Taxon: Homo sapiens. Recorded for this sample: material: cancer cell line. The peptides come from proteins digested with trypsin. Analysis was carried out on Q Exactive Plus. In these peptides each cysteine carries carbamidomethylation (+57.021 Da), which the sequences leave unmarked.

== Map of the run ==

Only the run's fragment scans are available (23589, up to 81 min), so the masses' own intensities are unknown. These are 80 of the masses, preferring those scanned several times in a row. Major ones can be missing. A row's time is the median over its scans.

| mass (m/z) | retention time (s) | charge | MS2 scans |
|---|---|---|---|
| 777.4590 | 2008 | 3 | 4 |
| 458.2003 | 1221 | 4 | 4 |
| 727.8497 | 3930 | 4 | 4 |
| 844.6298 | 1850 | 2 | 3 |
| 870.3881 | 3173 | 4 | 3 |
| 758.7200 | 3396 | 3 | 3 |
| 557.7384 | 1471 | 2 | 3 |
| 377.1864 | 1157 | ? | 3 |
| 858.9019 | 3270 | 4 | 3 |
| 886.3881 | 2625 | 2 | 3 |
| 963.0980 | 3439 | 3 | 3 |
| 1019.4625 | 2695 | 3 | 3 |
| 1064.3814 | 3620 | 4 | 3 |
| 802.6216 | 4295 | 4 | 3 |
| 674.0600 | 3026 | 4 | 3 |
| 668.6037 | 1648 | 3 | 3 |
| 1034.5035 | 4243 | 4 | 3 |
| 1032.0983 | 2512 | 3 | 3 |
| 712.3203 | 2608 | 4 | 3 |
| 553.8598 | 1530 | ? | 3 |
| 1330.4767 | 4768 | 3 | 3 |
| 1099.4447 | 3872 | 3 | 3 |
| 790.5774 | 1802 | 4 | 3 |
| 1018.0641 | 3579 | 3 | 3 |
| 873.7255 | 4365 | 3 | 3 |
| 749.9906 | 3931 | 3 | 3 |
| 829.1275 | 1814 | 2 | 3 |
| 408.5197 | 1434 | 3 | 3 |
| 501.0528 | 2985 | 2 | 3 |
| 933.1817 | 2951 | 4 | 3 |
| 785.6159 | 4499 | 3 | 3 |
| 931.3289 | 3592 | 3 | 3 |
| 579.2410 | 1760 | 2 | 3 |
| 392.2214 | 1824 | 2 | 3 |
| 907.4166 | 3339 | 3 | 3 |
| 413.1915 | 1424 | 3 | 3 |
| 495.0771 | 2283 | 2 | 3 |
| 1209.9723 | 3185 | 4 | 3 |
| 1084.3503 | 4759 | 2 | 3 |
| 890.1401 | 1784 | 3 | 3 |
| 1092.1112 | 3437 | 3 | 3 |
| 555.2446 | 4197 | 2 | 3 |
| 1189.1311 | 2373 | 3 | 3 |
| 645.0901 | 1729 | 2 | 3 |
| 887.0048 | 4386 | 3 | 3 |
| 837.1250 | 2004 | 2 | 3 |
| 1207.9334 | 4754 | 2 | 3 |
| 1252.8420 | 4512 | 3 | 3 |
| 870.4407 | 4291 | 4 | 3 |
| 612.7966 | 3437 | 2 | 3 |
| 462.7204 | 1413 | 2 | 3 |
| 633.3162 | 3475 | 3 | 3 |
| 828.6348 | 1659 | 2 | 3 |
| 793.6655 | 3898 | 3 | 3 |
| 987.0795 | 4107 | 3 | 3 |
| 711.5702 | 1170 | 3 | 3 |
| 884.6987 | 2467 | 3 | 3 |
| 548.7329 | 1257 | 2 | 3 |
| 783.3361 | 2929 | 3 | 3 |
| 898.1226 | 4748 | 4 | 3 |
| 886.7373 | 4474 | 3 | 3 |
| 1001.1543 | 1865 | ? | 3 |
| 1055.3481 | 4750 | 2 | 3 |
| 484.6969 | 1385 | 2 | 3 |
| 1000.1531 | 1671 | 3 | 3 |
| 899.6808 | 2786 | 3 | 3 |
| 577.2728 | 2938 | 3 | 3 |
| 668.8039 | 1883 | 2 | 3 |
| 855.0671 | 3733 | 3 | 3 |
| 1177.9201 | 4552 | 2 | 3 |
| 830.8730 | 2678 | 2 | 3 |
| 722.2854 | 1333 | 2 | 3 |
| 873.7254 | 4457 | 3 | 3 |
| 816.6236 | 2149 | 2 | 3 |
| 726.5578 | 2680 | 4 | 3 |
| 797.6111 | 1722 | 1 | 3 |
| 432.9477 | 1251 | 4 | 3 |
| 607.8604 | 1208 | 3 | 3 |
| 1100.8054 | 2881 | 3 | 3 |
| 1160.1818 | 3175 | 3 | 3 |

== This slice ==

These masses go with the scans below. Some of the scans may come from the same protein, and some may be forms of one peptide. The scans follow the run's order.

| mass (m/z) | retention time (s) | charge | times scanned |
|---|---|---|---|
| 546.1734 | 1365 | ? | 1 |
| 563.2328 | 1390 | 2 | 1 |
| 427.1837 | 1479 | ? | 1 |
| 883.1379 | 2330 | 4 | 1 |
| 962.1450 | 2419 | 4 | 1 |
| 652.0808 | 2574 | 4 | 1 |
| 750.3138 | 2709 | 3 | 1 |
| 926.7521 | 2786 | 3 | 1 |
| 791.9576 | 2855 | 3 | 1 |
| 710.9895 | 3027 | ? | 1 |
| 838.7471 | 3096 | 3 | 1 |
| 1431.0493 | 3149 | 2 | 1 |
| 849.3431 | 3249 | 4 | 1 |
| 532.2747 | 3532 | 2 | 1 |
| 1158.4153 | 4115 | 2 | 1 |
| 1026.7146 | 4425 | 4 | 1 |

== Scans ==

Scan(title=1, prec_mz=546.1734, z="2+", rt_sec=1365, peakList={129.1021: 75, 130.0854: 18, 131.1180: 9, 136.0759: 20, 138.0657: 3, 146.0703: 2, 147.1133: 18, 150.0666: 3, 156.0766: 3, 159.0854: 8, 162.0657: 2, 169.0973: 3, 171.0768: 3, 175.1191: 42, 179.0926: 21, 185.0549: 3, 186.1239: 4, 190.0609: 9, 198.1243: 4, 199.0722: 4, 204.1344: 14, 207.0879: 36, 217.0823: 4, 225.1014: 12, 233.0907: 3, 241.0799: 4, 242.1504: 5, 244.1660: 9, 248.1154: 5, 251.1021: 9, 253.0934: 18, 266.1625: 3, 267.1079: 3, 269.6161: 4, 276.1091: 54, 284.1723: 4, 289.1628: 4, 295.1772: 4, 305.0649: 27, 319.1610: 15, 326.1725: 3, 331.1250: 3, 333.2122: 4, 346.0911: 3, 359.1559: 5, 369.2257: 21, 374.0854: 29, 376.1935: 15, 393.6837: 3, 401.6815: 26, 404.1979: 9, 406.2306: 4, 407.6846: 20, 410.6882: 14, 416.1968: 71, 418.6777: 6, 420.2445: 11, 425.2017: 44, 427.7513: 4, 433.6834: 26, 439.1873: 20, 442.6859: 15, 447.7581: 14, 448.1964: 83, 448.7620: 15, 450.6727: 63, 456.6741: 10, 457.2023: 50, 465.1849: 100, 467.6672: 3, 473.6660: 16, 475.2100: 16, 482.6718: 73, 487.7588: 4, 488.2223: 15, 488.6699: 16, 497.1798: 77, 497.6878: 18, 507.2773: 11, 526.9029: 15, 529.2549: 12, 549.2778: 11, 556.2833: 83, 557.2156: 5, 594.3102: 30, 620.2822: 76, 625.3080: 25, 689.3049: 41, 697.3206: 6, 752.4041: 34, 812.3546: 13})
Assignments: y1 at 175.12 | y2 at 289.16 | y3 at 376.19 | y5 at 620.28 | b2 at 305.06 | y5-CH4SO at 556.28 | y6-H3PO4 at 689.30 | b2-H3PO4 at 207.09 | b3-H3PO4 at 374.09 | parent-H3PO4 2+ at 497.18
Rank 1: S(ph)HS(ph)PM(ox)SNR, probability 0.99

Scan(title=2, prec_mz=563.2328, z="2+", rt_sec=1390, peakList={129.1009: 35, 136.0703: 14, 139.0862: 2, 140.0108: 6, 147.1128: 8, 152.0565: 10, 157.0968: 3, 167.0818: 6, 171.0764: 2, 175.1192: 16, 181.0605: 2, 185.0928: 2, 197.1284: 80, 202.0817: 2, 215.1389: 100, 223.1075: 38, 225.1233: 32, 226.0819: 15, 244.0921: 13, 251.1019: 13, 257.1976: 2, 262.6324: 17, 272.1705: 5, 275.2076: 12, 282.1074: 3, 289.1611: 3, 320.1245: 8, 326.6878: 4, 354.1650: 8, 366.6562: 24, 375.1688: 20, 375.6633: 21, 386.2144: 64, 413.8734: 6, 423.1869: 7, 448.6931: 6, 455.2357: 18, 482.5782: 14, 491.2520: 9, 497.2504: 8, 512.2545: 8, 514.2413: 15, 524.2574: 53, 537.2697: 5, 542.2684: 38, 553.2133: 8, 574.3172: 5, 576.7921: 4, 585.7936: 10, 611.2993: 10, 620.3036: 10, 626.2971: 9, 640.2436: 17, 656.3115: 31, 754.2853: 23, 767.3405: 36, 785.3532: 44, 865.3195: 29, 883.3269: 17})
Assignments: y1 at 175.12 | y2 at 289.16 | y3 at 386.21 | y4 at 553.21 | y5 at 640.24 | y6 at 754.29 | y7 at 883.33 | y4-H3PO4 at 455.24 | y5-H3PO4 at 542.27 | y6-H3PO4 at 656.31 | y7-H3PO4 at 785.35 | y7-H2O at 865.32 | b2-H2O at 225.12 | b3-H2O at 354.17 | a2 at 215.14 | parent-H3PO4 2+ at 514.24 | internal NS at 202.08 | internal EN-H2O at 226.08 | internal EN at 244.09
Rank 1: EIENSS(ph)PNR, probability 0.99

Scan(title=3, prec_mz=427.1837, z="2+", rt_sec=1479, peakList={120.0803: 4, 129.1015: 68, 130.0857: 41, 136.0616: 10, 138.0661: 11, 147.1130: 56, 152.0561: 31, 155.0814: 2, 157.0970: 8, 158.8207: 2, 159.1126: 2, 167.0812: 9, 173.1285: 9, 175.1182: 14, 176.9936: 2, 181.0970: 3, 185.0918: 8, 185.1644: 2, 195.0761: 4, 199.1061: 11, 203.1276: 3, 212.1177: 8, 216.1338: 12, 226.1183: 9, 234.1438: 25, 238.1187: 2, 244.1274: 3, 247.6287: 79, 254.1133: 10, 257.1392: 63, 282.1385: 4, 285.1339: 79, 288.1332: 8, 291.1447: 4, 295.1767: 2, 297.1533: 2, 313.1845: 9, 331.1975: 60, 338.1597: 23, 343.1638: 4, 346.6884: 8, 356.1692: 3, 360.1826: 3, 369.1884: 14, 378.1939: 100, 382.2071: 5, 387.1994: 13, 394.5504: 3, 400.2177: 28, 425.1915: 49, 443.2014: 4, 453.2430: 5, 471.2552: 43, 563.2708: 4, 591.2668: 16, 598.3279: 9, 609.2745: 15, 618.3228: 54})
Assignments: y1 at 147.11 | y2 at 234.14 | y3 at 331.20 | b2 at 285.13 | b3 at 356.17 | y1-H2O at 129.10 | y1-NH3 at 130.09 | y2-H2O at 216.13 | y3-H2O at 313.18 | y4-H3PO4 at 400.22 | y5-H3PO4 at 471.26 | y6-H3PO4 at 618.32 | b3-H2O at 338.16 | b4-H3PO4 at 425.19 | b6-H3PO4 at 609.27 | a2 at 257.14 | parent-H3PO4 2+ at 378.19 | internal PS-CO at 157.10 | internal PS-H2O at 167.08 | internal PS at 185.09 | Imm-F at 120.08
Rank 1: HFAS(ph)PSK, probability 0.99

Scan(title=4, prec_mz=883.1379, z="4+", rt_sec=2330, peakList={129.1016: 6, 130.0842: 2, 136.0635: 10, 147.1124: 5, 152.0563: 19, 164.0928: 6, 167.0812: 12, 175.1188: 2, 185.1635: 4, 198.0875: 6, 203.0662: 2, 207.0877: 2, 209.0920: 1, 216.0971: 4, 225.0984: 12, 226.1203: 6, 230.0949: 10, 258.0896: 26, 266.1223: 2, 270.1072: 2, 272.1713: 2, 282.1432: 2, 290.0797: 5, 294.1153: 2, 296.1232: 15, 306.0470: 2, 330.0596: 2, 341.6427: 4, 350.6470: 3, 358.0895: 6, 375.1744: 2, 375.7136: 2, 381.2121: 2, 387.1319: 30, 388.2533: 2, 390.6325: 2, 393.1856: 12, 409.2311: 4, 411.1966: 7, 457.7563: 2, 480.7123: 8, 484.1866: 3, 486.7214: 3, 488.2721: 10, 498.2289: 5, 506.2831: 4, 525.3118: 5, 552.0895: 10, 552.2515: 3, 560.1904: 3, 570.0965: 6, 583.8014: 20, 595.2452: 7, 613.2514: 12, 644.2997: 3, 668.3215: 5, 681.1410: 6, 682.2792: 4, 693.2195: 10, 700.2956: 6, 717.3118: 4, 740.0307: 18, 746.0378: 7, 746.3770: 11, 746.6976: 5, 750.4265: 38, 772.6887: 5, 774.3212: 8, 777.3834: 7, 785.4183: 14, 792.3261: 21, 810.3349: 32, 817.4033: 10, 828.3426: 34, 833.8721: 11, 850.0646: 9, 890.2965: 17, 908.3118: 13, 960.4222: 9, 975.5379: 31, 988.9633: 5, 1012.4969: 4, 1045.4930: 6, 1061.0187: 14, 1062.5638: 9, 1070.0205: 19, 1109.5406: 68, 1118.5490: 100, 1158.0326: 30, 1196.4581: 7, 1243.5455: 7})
Assignments: y1 at 147.11 | y3 at 388.25 | y4 at 525.31 | y6 at 750.43 | y6 2+ at 375.71 | y8 at 975.54 | y8 2+ at 488.27 | y9 at 1062.56 | y20 2+ at 1070.02 | y21 2+ at 1118.55 | y21 3+ at 746.04 | b2 at 225.10 | b4 at 411.20 | b5 at 498.23 | b6 at 613.25 | b7 2+ at 390.63 | b8 at 908.31 | y1-H2O at 129.10 | y1-NH3 at 130.08 | y19-H2O 2+ at 1012.50 | y20-H2O 2+ at 1061.02 | y21-H2O 2+ at 1109.54 | b2-H2O at 207.09 | b3-H2O at 294.12 | b4-H2O at 393.19 | b6-H2O at 595.25 | b7-H3PO4 at 682.28 | b7-H3PO4 2+ at 341.64 | b8-H3PO4 at 810.33 | b8-H2O at 890.30 | b11-H3PO4 at 1196.46 | internal SQ-H2O at 198.09 | internal SD at 203.07 | internal SQ at 216.10 | internal PC-CO at 230.09 | internal PC at 258.09 | internal QH at 266.12 | internal PPS at 282.14 | internal CE at 290.08 | internal PPSV at 381.21 | internal PCE at 387.13 | internal PCEP at 484.19 | y21 3+ 13C at 746.38
Rank 1: HSSVSDS(ph)QPCEPPSVGTEYSQGASPQPQHQLK, probability 0.30; or HSSVSDSQPCEPPS(ph)VGTEYSQGASPQPQHQLK, probability 0.25; or HSSVSDSQPCEPPSVGTEYS(ph)QGASPQPQHQLK, probability 0.20; or HSSVSDSQPCEPPSVGT(ph)EYSQGASPQPQHQLK, probability 0.05

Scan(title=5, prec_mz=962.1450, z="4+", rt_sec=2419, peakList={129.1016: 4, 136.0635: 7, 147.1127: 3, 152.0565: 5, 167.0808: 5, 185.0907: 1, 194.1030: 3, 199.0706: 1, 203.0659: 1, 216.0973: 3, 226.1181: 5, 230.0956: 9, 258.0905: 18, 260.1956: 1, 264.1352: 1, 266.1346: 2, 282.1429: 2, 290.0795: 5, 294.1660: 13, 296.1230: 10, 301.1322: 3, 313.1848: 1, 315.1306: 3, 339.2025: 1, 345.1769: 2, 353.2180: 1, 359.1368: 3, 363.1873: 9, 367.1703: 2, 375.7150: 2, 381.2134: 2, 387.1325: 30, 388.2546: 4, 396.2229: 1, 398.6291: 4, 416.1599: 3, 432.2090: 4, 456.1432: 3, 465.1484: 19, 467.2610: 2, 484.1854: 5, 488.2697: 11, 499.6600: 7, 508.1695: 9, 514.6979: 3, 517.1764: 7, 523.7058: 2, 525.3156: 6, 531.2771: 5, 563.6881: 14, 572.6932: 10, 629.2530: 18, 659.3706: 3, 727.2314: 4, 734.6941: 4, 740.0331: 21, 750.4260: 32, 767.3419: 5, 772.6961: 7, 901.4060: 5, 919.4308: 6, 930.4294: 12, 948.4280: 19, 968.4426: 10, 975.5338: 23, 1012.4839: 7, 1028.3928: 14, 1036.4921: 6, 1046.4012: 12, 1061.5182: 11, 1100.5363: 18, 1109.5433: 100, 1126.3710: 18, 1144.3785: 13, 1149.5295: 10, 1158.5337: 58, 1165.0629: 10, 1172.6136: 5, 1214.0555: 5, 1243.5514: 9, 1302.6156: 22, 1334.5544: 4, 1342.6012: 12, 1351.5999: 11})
Assignments: y1 at 147.11 | y2 at 260.20 | y3 at 388.25 | y4 at 525.32 | y6 at 750.43 | y6 2+ at 375.72 | y8 at 975.53 | y8 2+ at 488.27 | y17 2+ at 968.44 | y21 2+ at 1158.53 | y21 3+ at 772.70 | y24 2+ at 1351.60 | y24 3+ at 901.41 | b2 at 294.17 | b5 at 727.23 | b7 2+ at 465.15 | b9 at 1144.38 | b9 2+ at 572.69 | y1-H2O at 129.10 | y11-H3PO4 at 1172.61 | y17-H3PO4 2+ at 919.43 | y19-H3PO4 2+ at 1012.48 | y21-H3PO4 2+ at 1109.54 | y21-H2O 2+ at 1149.53 | y22-H2O 2+ at 1214.06 | y24-H3PO4 2+ at 1302.62 | y24-H2O 2+ at 1342.60 | b3-H3PO4 at 363.19 | b5-H3PO4 at 629.25 | b5-H3PO4 2+ at 315.13 | b6-H2O 2+ at 398.63 | b7-H3PO4 2+ at 416.16 | b7-H2O 2+ at 456.14 | b8-H2O 2+ at 499.66 | b9-H3PO4 at 1046.40 | b9-H2O at 1126.37 | b9-H3PO4 2+ at 523.71 | b9-H2O 2+ at 563.69 | internal PS-H2O at 167.08 | internal PS at 185.09 | internal SD at 203.07 | internal SQ at 216.10 | internal QP at 226.12 | internal PC-CO at 230.10 | internal PC at 258.09 | internal PPS-H2O at 264.14 | internal PPS at 282.14 | internal CE at 290.08 | internal SVGT at 345.18 | internal PPSV at 381.21 | internal PCE at 387.13 | internal PCEP at 484.19
Rank 1: RHS(ph)S(ph)VSDSQPCEPPSVGTEYSQGAS(ph)PQPQHQLK, probability 0.85

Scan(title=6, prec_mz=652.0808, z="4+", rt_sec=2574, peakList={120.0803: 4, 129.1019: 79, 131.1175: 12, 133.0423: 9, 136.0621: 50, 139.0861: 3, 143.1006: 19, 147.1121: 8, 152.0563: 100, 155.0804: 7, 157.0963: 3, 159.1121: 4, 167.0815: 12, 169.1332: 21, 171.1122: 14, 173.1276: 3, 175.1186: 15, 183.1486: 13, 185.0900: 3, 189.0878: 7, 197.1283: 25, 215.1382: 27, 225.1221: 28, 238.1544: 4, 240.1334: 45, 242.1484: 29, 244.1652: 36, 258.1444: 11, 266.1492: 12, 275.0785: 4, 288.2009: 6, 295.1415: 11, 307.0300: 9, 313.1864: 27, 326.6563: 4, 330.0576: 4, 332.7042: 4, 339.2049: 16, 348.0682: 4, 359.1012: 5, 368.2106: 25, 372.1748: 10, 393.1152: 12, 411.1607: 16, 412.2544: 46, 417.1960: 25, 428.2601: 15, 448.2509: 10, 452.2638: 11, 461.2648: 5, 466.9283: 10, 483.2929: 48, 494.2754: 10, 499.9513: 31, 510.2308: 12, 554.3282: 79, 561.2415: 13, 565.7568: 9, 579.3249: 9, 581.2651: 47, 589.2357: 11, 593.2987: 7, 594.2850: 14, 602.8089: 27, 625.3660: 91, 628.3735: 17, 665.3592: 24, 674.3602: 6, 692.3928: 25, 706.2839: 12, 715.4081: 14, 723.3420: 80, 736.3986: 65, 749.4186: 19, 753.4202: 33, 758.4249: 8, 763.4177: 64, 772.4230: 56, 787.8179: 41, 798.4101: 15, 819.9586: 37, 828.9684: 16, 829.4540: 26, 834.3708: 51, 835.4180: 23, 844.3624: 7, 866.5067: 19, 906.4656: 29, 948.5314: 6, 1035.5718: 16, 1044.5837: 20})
Assignments: y1 at 147.11 | y2 at 244.17 | y3 at 411.16 | y4 at 510.23 | y5 at 581.27 | y6 2+ at 326.66 | y7 at 723.34 | b3 at 372.17 | y1-H2O at 129.10 | y3-H3PO4 at 313.19 | y3-H3PO4 2+ at 157.10 | y4-H3PO4 at 412.25 | y5-H3PO4 at 483.29 | y5-H3PO4 2+ at 242.15 | y6-H3PO4 at 554.33 | y7-H3PO4 at 625.37 | y8-H3PO4 at 753.42 | y8-NH3 at 834.37 | y8-H2O 2+ at 417.20 | y9-H3PO4 at 866.51 | b2-H2O at 225.12 | b6-H2O at 692.39 | b9-H2O at 1035.57 | b12-H3PO4 2+ at 674.36 | b14-H3PO4 2+ at 772.42 | b15-H3PO4 2+ at 828.97 | a2 at 215.14 | internal PV-CO at 169.13 | internal AV at 171.11 | internal PV at 197.13 | internal EK-H2O at 240.13 | internal EK at 258.14 | internal PQS(ph) at 393.12 | internal PQS(ph)PV at 589.24
Rank 1: ELEKPIQSKPQS(ph)PVIQAAAVS(ph)PK, probability 0.55; or ELEKPIQS(ph)KPQSPVIQAAAVS(ph)PK, probability 0.45

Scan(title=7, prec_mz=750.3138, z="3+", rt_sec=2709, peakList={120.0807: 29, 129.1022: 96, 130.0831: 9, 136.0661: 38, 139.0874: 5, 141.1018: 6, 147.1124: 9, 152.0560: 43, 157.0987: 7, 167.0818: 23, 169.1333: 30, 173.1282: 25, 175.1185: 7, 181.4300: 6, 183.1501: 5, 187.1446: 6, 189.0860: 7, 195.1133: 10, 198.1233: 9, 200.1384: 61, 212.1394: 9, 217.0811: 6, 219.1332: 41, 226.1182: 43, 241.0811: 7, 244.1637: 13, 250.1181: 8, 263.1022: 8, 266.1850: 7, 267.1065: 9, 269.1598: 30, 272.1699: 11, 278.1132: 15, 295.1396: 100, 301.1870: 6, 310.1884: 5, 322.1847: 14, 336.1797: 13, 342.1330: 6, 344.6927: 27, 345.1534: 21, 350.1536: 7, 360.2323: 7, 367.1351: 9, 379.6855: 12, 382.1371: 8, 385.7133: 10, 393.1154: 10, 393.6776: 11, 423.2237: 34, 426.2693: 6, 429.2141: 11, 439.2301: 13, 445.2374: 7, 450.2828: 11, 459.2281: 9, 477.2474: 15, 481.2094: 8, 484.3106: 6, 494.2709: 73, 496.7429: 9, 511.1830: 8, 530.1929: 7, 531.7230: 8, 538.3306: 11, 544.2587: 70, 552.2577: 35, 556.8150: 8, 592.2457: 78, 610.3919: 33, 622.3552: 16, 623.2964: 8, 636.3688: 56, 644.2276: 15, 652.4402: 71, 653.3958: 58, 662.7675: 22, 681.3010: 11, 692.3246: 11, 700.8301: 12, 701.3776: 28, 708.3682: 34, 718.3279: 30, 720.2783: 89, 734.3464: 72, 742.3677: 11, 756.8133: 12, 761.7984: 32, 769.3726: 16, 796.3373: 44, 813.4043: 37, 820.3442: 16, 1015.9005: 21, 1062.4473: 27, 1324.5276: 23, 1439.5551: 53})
Assignments: y2 at 219.13 | b2 at 200.14 | b3 at 367.14 | b5 at 592.25 | b6 2+ at 345.15 | b7 2+ at 393.68 | b17 2+ at 1015.90 | y14-H2O 2+ at 820.34 | b3-H3PO4 at 269.16 | b5-H3PO4 at 494.27 | b7-H3PO4 2+ at 344.69 | Imm-F at 120.08
Rank 1: AKS(ph)PQPPVEEEDEHFDDTV, probability 0.80

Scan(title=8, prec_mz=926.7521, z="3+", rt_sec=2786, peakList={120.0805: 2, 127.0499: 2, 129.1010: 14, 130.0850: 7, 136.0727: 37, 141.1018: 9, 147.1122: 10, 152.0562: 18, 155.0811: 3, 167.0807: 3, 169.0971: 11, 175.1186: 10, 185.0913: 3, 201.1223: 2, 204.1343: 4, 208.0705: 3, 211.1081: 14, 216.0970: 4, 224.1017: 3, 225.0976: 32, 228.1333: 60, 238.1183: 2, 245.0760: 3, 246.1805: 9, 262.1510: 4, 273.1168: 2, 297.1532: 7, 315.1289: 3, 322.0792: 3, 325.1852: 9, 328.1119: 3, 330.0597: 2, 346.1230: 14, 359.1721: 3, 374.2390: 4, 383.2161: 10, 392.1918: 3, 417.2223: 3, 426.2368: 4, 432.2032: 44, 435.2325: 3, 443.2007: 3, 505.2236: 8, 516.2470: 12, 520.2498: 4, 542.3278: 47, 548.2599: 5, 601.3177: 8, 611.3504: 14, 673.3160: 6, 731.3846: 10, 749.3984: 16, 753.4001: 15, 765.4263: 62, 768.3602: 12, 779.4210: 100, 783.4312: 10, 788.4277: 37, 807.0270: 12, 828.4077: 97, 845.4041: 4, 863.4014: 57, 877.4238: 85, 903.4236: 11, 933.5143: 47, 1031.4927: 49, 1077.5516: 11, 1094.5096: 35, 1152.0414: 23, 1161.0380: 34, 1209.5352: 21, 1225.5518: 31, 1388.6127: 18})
Assignments: y1 at 147.11 | y2 at 246.18 | y3 at 374.24 | y5 at 542.33 | y8 at 863.40 | y8 2+ at 432.20 | y10 at 1031.49 | y10 2+ at 516.25 | b2 at 225.10 | b4 at 435.23 | b7 at 749.40 | b10 at 1094.51 | b11 at 1225.55 | b12 at 1388.61 | y1-H2O at 129.10 | y1-NH3 at 130.09 | y6-H3PO4 at 611.35 | y8-H3PO4 at 765.43 | y8-H3PO4 2+ at 383.22 | y10-H3PO4 at 933.51 | b4-H2O at 417.22 | b7-H2O at 731.38 | internal PA-CO at 141.10 | internal PG at 155.08 | internal SP-H2O at 167.08 | internal PA at 169.10 | internal SP at 185.09 | internal TV at 201.12 | internal NT at 216.10 | internal LN at 228.13 | internal ED at 245.08 | internal TNG at 273.12 | internal PAQ at 297.15 | internal PGS(ph) at 322.08 | internal PLN at 325.19 | internal TED-H2O at 328.11 | internal TED at 346.12 | internal PLNT at 426.24
Rank 1: SHPLNTVTEDMYTNGSPAPGS(ph)PAQVK, probability 0.99

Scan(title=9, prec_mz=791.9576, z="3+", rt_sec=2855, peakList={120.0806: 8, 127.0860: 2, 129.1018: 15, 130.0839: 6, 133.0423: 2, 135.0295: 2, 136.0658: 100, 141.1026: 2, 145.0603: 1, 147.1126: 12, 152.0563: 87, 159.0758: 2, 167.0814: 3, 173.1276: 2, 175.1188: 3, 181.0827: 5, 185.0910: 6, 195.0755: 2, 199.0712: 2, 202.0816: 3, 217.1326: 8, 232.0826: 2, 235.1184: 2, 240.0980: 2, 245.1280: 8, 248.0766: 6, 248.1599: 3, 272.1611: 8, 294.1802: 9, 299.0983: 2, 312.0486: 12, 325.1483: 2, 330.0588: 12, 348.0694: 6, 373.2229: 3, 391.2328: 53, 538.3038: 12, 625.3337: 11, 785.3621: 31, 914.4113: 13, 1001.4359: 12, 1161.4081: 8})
Assignments: y1 at 147.11 | y2 at 294.18 | y3 at 391.23 | y4 at 538.30 | y5 at 625.33 | y6 at 785.36 | y7 at 914.41 | y8 at 1001.44 | b2 at 145.06 | y1-H2O at 129.10 | y1-NH3 at 130.08 | y3-H2O at 373.22 | b11-H3PO4 at 1161.41 | Imm-F at 120.08 | Imm-C(cam) at 133.04
Rank 1: SGYQSHDDS(ph)SDNSECSFPFK, probability 0.40; or SGYQSHDDSS(ph)DNSECSFPFK, probability 0.30; or SGYQS(ph)HDDSSDNSECSFPFK, probability 0.25

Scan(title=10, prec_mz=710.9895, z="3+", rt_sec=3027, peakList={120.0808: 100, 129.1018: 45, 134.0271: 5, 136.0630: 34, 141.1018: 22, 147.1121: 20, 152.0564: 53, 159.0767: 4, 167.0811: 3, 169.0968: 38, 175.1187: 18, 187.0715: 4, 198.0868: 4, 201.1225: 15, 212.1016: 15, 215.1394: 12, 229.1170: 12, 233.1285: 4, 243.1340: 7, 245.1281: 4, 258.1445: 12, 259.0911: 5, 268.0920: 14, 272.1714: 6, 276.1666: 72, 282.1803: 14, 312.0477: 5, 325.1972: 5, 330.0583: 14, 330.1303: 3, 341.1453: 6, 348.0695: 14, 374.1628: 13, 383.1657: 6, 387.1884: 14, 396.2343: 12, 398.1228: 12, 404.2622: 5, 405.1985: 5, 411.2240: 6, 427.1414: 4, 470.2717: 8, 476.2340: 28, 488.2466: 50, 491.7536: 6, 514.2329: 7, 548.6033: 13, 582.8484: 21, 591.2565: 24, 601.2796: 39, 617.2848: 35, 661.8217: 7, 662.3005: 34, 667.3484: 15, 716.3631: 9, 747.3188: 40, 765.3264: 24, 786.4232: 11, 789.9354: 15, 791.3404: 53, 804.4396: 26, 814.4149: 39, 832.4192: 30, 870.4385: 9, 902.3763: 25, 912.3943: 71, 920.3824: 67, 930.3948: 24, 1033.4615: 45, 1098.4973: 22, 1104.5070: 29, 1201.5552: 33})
Assignments: y1 at 147.11 | y3 at 405.20 | y4 at 476.23 | y5 at 591.26 | y6 at 662.30 | y7 at 791.34 | y8 at 920.38 | y9 at 1033.46 | y10 at 1104.51 | y11 at 1201.56 | y11 2+ at 601.28 | b8 at 930.39 | b9 2+ at 514.23 | b10 at 1098.50 | y1-H2O at 129.10 | y2-H2O at 258.14 | y3-H2O at 387.19 | y8-H2O at 902.38 | b2-NH3 2+ at 120.08 | b3-H3PO4 at 325.20 | b4-H3PO4 at 396.23 | b7-H2O at 765.33 | b7-H2O 2+ at 383.17 | b8-H3PO4 at 832.42 | b8-H2O at 912.39 | b12-H2O 2+ at 661.82 | internal PA-CO at 141.10 | internal AD-CO at 159.08 | internal PA at 169.10 | internal AD at 187.07 | internal LE-CO at 215.14 | internal LE at 243.13 | internal FP at 245.13 | internal EE at 259.09 | internal PAL at 282.18 | internal EEA at 330.13 | internal PALE at 411.22
Rank 1: RVS(ph)ATTSFPALEEADAEEK, probability 0.75; or RVSAT(ph)TSFPALEEADAEEK, probability 0.20

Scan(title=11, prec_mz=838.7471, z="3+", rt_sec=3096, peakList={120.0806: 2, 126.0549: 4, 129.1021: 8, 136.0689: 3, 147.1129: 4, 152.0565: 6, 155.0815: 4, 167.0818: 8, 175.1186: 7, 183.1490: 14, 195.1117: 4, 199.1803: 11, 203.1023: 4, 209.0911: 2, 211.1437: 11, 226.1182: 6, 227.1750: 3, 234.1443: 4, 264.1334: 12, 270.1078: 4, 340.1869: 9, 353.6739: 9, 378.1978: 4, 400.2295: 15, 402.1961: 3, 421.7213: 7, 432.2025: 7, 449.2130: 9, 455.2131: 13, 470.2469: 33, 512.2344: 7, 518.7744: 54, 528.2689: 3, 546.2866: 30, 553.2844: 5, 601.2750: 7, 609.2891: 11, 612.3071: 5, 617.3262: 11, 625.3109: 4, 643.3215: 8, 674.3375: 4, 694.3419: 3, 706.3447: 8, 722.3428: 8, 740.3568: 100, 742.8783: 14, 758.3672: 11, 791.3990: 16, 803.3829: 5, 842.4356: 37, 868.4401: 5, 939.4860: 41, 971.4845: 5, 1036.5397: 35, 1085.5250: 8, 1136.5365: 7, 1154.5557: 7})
Assignments: y1 at 147.11 | y2 at 234.14 | y4 at 378.20 | y6 at 546.29 | y7 at 617.33 | y9 at 842.44 | y9 2+ at 421.72 | y10 at 939.49 | y10 2+ at 470.25 | y11 at 1036.54 | y11 2+ at 518.77 | b2 at 227.18 | y1-H2O at 129.10 | y12-H3PO4 2+ at 553.28 | y16-H3PO4 2+ at 742.88 | y17-H3PO4 2+ at 791.40 | y19-H3PO4 2+ at 868.44 | a2 at 199.18 | internal GP at 155.08 | internal IP-CO at 183.15 | internal PP at 195.11 | internal IP at 211.14 | internal PQ at 226.12 | internal DGP at 270.11 | internal PLE at 340.19 | internal PLED at 455.21 | internal PLEDG at 512.23 | internal PLEDGP at 609.29
Rank 1: LIPLEDGPPPPANS(ph)PPPQAPAGSSK, probability 0.99

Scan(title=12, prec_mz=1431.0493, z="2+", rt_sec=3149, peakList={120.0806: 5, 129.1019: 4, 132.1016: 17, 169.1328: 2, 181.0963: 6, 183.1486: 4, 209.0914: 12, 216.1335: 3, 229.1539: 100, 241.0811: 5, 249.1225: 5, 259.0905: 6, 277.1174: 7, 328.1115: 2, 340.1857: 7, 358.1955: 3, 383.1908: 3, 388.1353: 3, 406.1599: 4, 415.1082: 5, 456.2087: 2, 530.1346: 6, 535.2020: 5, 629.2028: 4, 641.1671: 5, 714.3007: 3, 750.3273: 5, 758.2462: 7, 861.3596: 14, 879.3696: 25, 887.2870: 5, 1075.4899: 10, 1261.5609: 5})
Assignments: y1 at 132.10 | y2 at 229.15 | y3 at 358.20 | b2 at 277.12 | b3 at 406.16 | b4 at 535.20 | b6 at 750.33 | b7 at 879.37 | b9 at 1075.49 | b11 at 1261.56 | y3-H2O at 340.19 | b7-H2O at 861.36 | a2 at 249.12 | internal SK at 216.13 | internal EE-H2O at 241.08 | internal EE at 259.09 | internal PVAD at 383.19 | internal EEE at 388.14 | Imm-F at 120.08
Rank 1: FEEESKEPVADEEEEDS(ph)DDDVEPI, probability 0.90

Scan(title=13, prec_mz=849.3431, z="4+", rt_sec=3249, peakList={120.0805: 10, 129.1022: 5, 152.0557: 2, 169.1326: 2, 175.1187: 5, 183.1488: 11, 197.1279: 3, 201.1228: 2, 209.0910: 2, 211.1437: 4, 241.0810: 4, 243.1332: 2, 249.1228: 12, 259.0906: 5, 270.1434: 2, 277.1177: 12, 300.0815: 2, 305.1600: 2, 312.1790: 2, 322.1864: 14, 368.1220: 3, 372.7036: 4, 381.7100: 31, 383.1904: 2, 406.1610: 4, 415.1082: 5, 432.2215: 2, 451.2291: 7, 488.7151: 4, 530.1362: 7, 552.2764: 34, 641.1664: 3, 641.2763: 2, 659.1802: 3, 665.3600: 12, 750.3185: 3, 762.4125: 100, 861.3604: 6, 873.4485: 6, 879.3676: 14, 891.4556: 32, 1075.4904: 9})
Relative to scan 12, the neutral mass is about 533.26 Da heavier. Shared peaks include scan 12's b2, b3, b7 and b9. Moved by the same mass: scan 12's y1 to 665.36 (y5 here), y2 to 762.41 (y6 here), y3 to 891.46 (y7 here).
Assignments: y1 at 175.12 | y2 at 322.19 | y3 at 451.23 | y4 at 552.28 | y5 at 665.36 | y6 at 762.41 | y6 2+ at 381.71 | y7 at 891.46 | b2 at 277.12 | b3 at 406.16 | b7 at 879.37 | b8 2+ at 488.72 | b9 at 1075.49 | y2-NH3 at 305.16 | y6-H2O 2+ at 372.70 | y7-H2O at 873.45 | b7-H2O at 861.36 | a2 at 249.12 | internal PV-CO at 169.13 | internal PI-CO at 183.15 | internal PV at 197.13 | internal PI at 211.14 | internal EE-H2O at 241.08 | internal EE at 259.09 | internal PVAD at 383.19 | internal PVADEE at 641.28 | Imm-F at 120.08
Rank 1: FEEESKEPVADEEEEDS(ph)DDDVEPITEFR, probability 0.90

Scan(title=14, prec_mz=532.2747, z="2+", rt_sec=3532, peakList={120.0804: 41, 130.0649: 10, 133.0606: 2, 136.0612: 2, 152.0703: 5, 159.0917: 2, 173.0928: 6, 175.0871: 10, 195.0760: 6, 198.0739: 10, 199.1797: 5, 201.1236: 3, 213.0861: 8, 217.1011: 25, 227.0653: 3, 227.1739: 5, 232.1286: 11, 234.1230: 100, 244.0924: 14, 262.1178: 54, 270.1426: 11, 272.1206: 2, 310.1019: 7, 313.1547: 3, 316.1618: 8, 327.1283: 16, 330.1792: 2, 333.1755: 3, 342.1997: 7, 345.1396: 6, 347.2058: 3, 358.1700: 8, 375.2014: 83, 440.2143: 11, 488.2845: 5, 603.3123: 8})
Assignments: y2 at 232.13 | y3 at 333.18 | b2 at 262.12 | b3 at 375.20 | b4 at 488.28 | b5 at 603.31 | a2 at 234.12 | a3 at 347.21 | internal IL-CO at 199.18 | internal IL at 227.17 | internal DQ at 244.09 | internal DQT-H2O at 327.13 | internal ILD at 342.20 | internal DQT at 345.14 | Imm-F at 120.08
Rank 1: NFILDQTNV, probability 0.99

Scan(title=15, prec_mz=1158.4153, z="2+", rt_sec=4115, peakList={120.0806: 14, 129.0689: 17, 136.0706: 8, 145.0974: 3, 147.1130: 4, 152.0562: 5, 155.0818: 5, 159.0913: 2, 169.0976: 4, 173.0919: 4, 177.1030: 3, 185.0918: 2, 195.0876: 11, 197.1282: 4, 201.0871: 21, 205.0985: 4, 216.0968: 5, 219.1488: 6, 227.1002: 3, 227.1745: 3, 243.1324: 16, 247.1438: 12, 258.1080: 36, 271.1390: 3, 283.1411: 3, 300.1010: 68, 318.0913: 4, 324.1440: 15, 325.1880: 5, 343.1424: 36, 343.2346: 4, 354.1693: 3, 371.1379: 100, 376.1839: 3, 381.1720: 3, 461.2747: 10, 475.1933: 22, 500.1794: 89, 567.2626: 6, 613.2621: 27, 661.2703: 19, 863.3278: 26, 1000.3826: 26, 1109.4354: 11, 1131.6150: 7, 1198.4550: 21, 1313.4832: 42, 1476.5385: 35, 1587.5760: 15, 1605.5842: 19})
Assignments: no assignments
Rank 1: unassigned

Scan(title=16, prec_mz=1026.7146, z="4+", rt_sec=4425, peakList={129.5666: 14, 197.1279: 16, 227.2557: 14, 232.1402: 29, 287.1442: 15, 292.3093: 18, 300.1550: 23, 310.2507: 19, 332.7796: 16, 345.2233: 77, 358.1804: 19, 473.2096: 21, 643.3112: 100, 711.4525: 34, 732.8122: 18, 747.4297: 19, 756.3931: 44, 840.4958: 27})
Assignments: y2 at 232.14 | y3 at 345.22 | y7 at 711.45 | y8 at 840.50 | b2 at 287.14 | b3 at 358.18 | b4 at 473.21 | b6 at 643.31 | b7 at 756.39 | internal VP at 197.13 | internal LAD at 300.16
Rank 1: (ac)-MLADLGLIGTIGEDDEVPVEPESDS(ph)GDEEEEGPIVLGR, probability 0.20; or (ac)-MLADLGLIGTIGEDDEVPVEPES(ph)DSGDEEEEGPIVLGR, probability 0.20; or (ac)-MLADLGLIGT(ph)IGEDDEVPVEPESDSGDEEEEGPIVLGR, probability 0.15

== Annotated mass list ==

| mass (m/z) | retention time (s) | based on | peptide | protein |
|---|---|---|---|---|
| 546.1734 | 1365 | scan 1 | S(ph)HS(ph)PM(ox)SNR | TRA2A |
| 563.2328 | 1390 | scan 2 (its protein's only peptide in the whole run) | EIENSS(ph)PNR | TUT4 (rests on one peptide) |
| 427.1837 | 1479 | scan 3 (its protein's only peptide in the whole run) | HFAS(ph)PSK | GTF3A (rests on one peptide) |
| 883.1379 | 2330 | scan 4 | HSSVSDS(ph)QPCEPPSVGTEYSQGASPQPQHQLK (only a guess) | CUX1, if the peptide is right |
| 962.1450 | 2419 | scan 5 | RHS(ph)S(ph)VSDSQPCEPPSVGTEYSQGAS(ph)PQPQHQLK | CUX1 |
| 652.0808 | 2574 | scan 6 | ELEKPIQSKPQS(ph)PVIQAAAVS(ph)PK (site uncertain) | ARFGEF2 |
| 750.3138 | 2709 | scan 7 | AKS(ph)PQPPVEEEDEHFDDTV (uncertain) | HNRNPU, if the peptide is right |
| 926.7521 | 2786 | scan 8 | SHPLNTVTEDMYTNGSPAPGS(ph)PAQVK | MPP1 |
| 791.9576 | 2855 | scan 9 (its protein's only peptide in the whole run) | SGYQSHDDS(ph)SDNSECSFPFK (site uncertain) | ZMYM2 (rests on one peptide) |
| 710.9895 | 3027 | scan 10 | RVS(ph)ATTSFPALEEADAEEK (site uncertain) | RAB44 |
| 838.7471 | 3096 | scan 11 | LIPLEDGPPPPANS(ph)PPPQAPAGSSK | RAB44 |
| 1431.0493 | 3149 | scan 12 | FEEESKEPVADEEEEDS(ph)DDDVEPI | CLNS1A |
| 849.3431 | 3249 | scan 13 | FEEESKEPVADEEEEDS(ph)DDDVEPITEFR | CLNS1A |
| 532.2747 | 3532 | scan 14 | NFILDQTNV | HNRNPU |
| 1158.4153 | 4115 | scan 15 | unlabelled | - |
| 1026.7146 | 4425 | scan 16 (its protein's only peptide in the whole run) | (ac)-MLADLGLIGTIGEDDEVPVEPESDS(ph)GDEEEEGPIVLGR (only a guess) | DDX27, if the peptide is right (rests on one peptide) |

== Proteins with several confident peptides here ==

- Scans 10 and 11: 2 peptides of Ras-related protein Rab-44 (RAB44, Q7Z6P3). These scans cover residues 129-147 and 496-520 of its 1021 residues.
- Scans 12 and 13: 2 peptides of Methylosome subunit pICln (CLNS1A, P54105). These scans cover residues 86-113 of its 237 residues.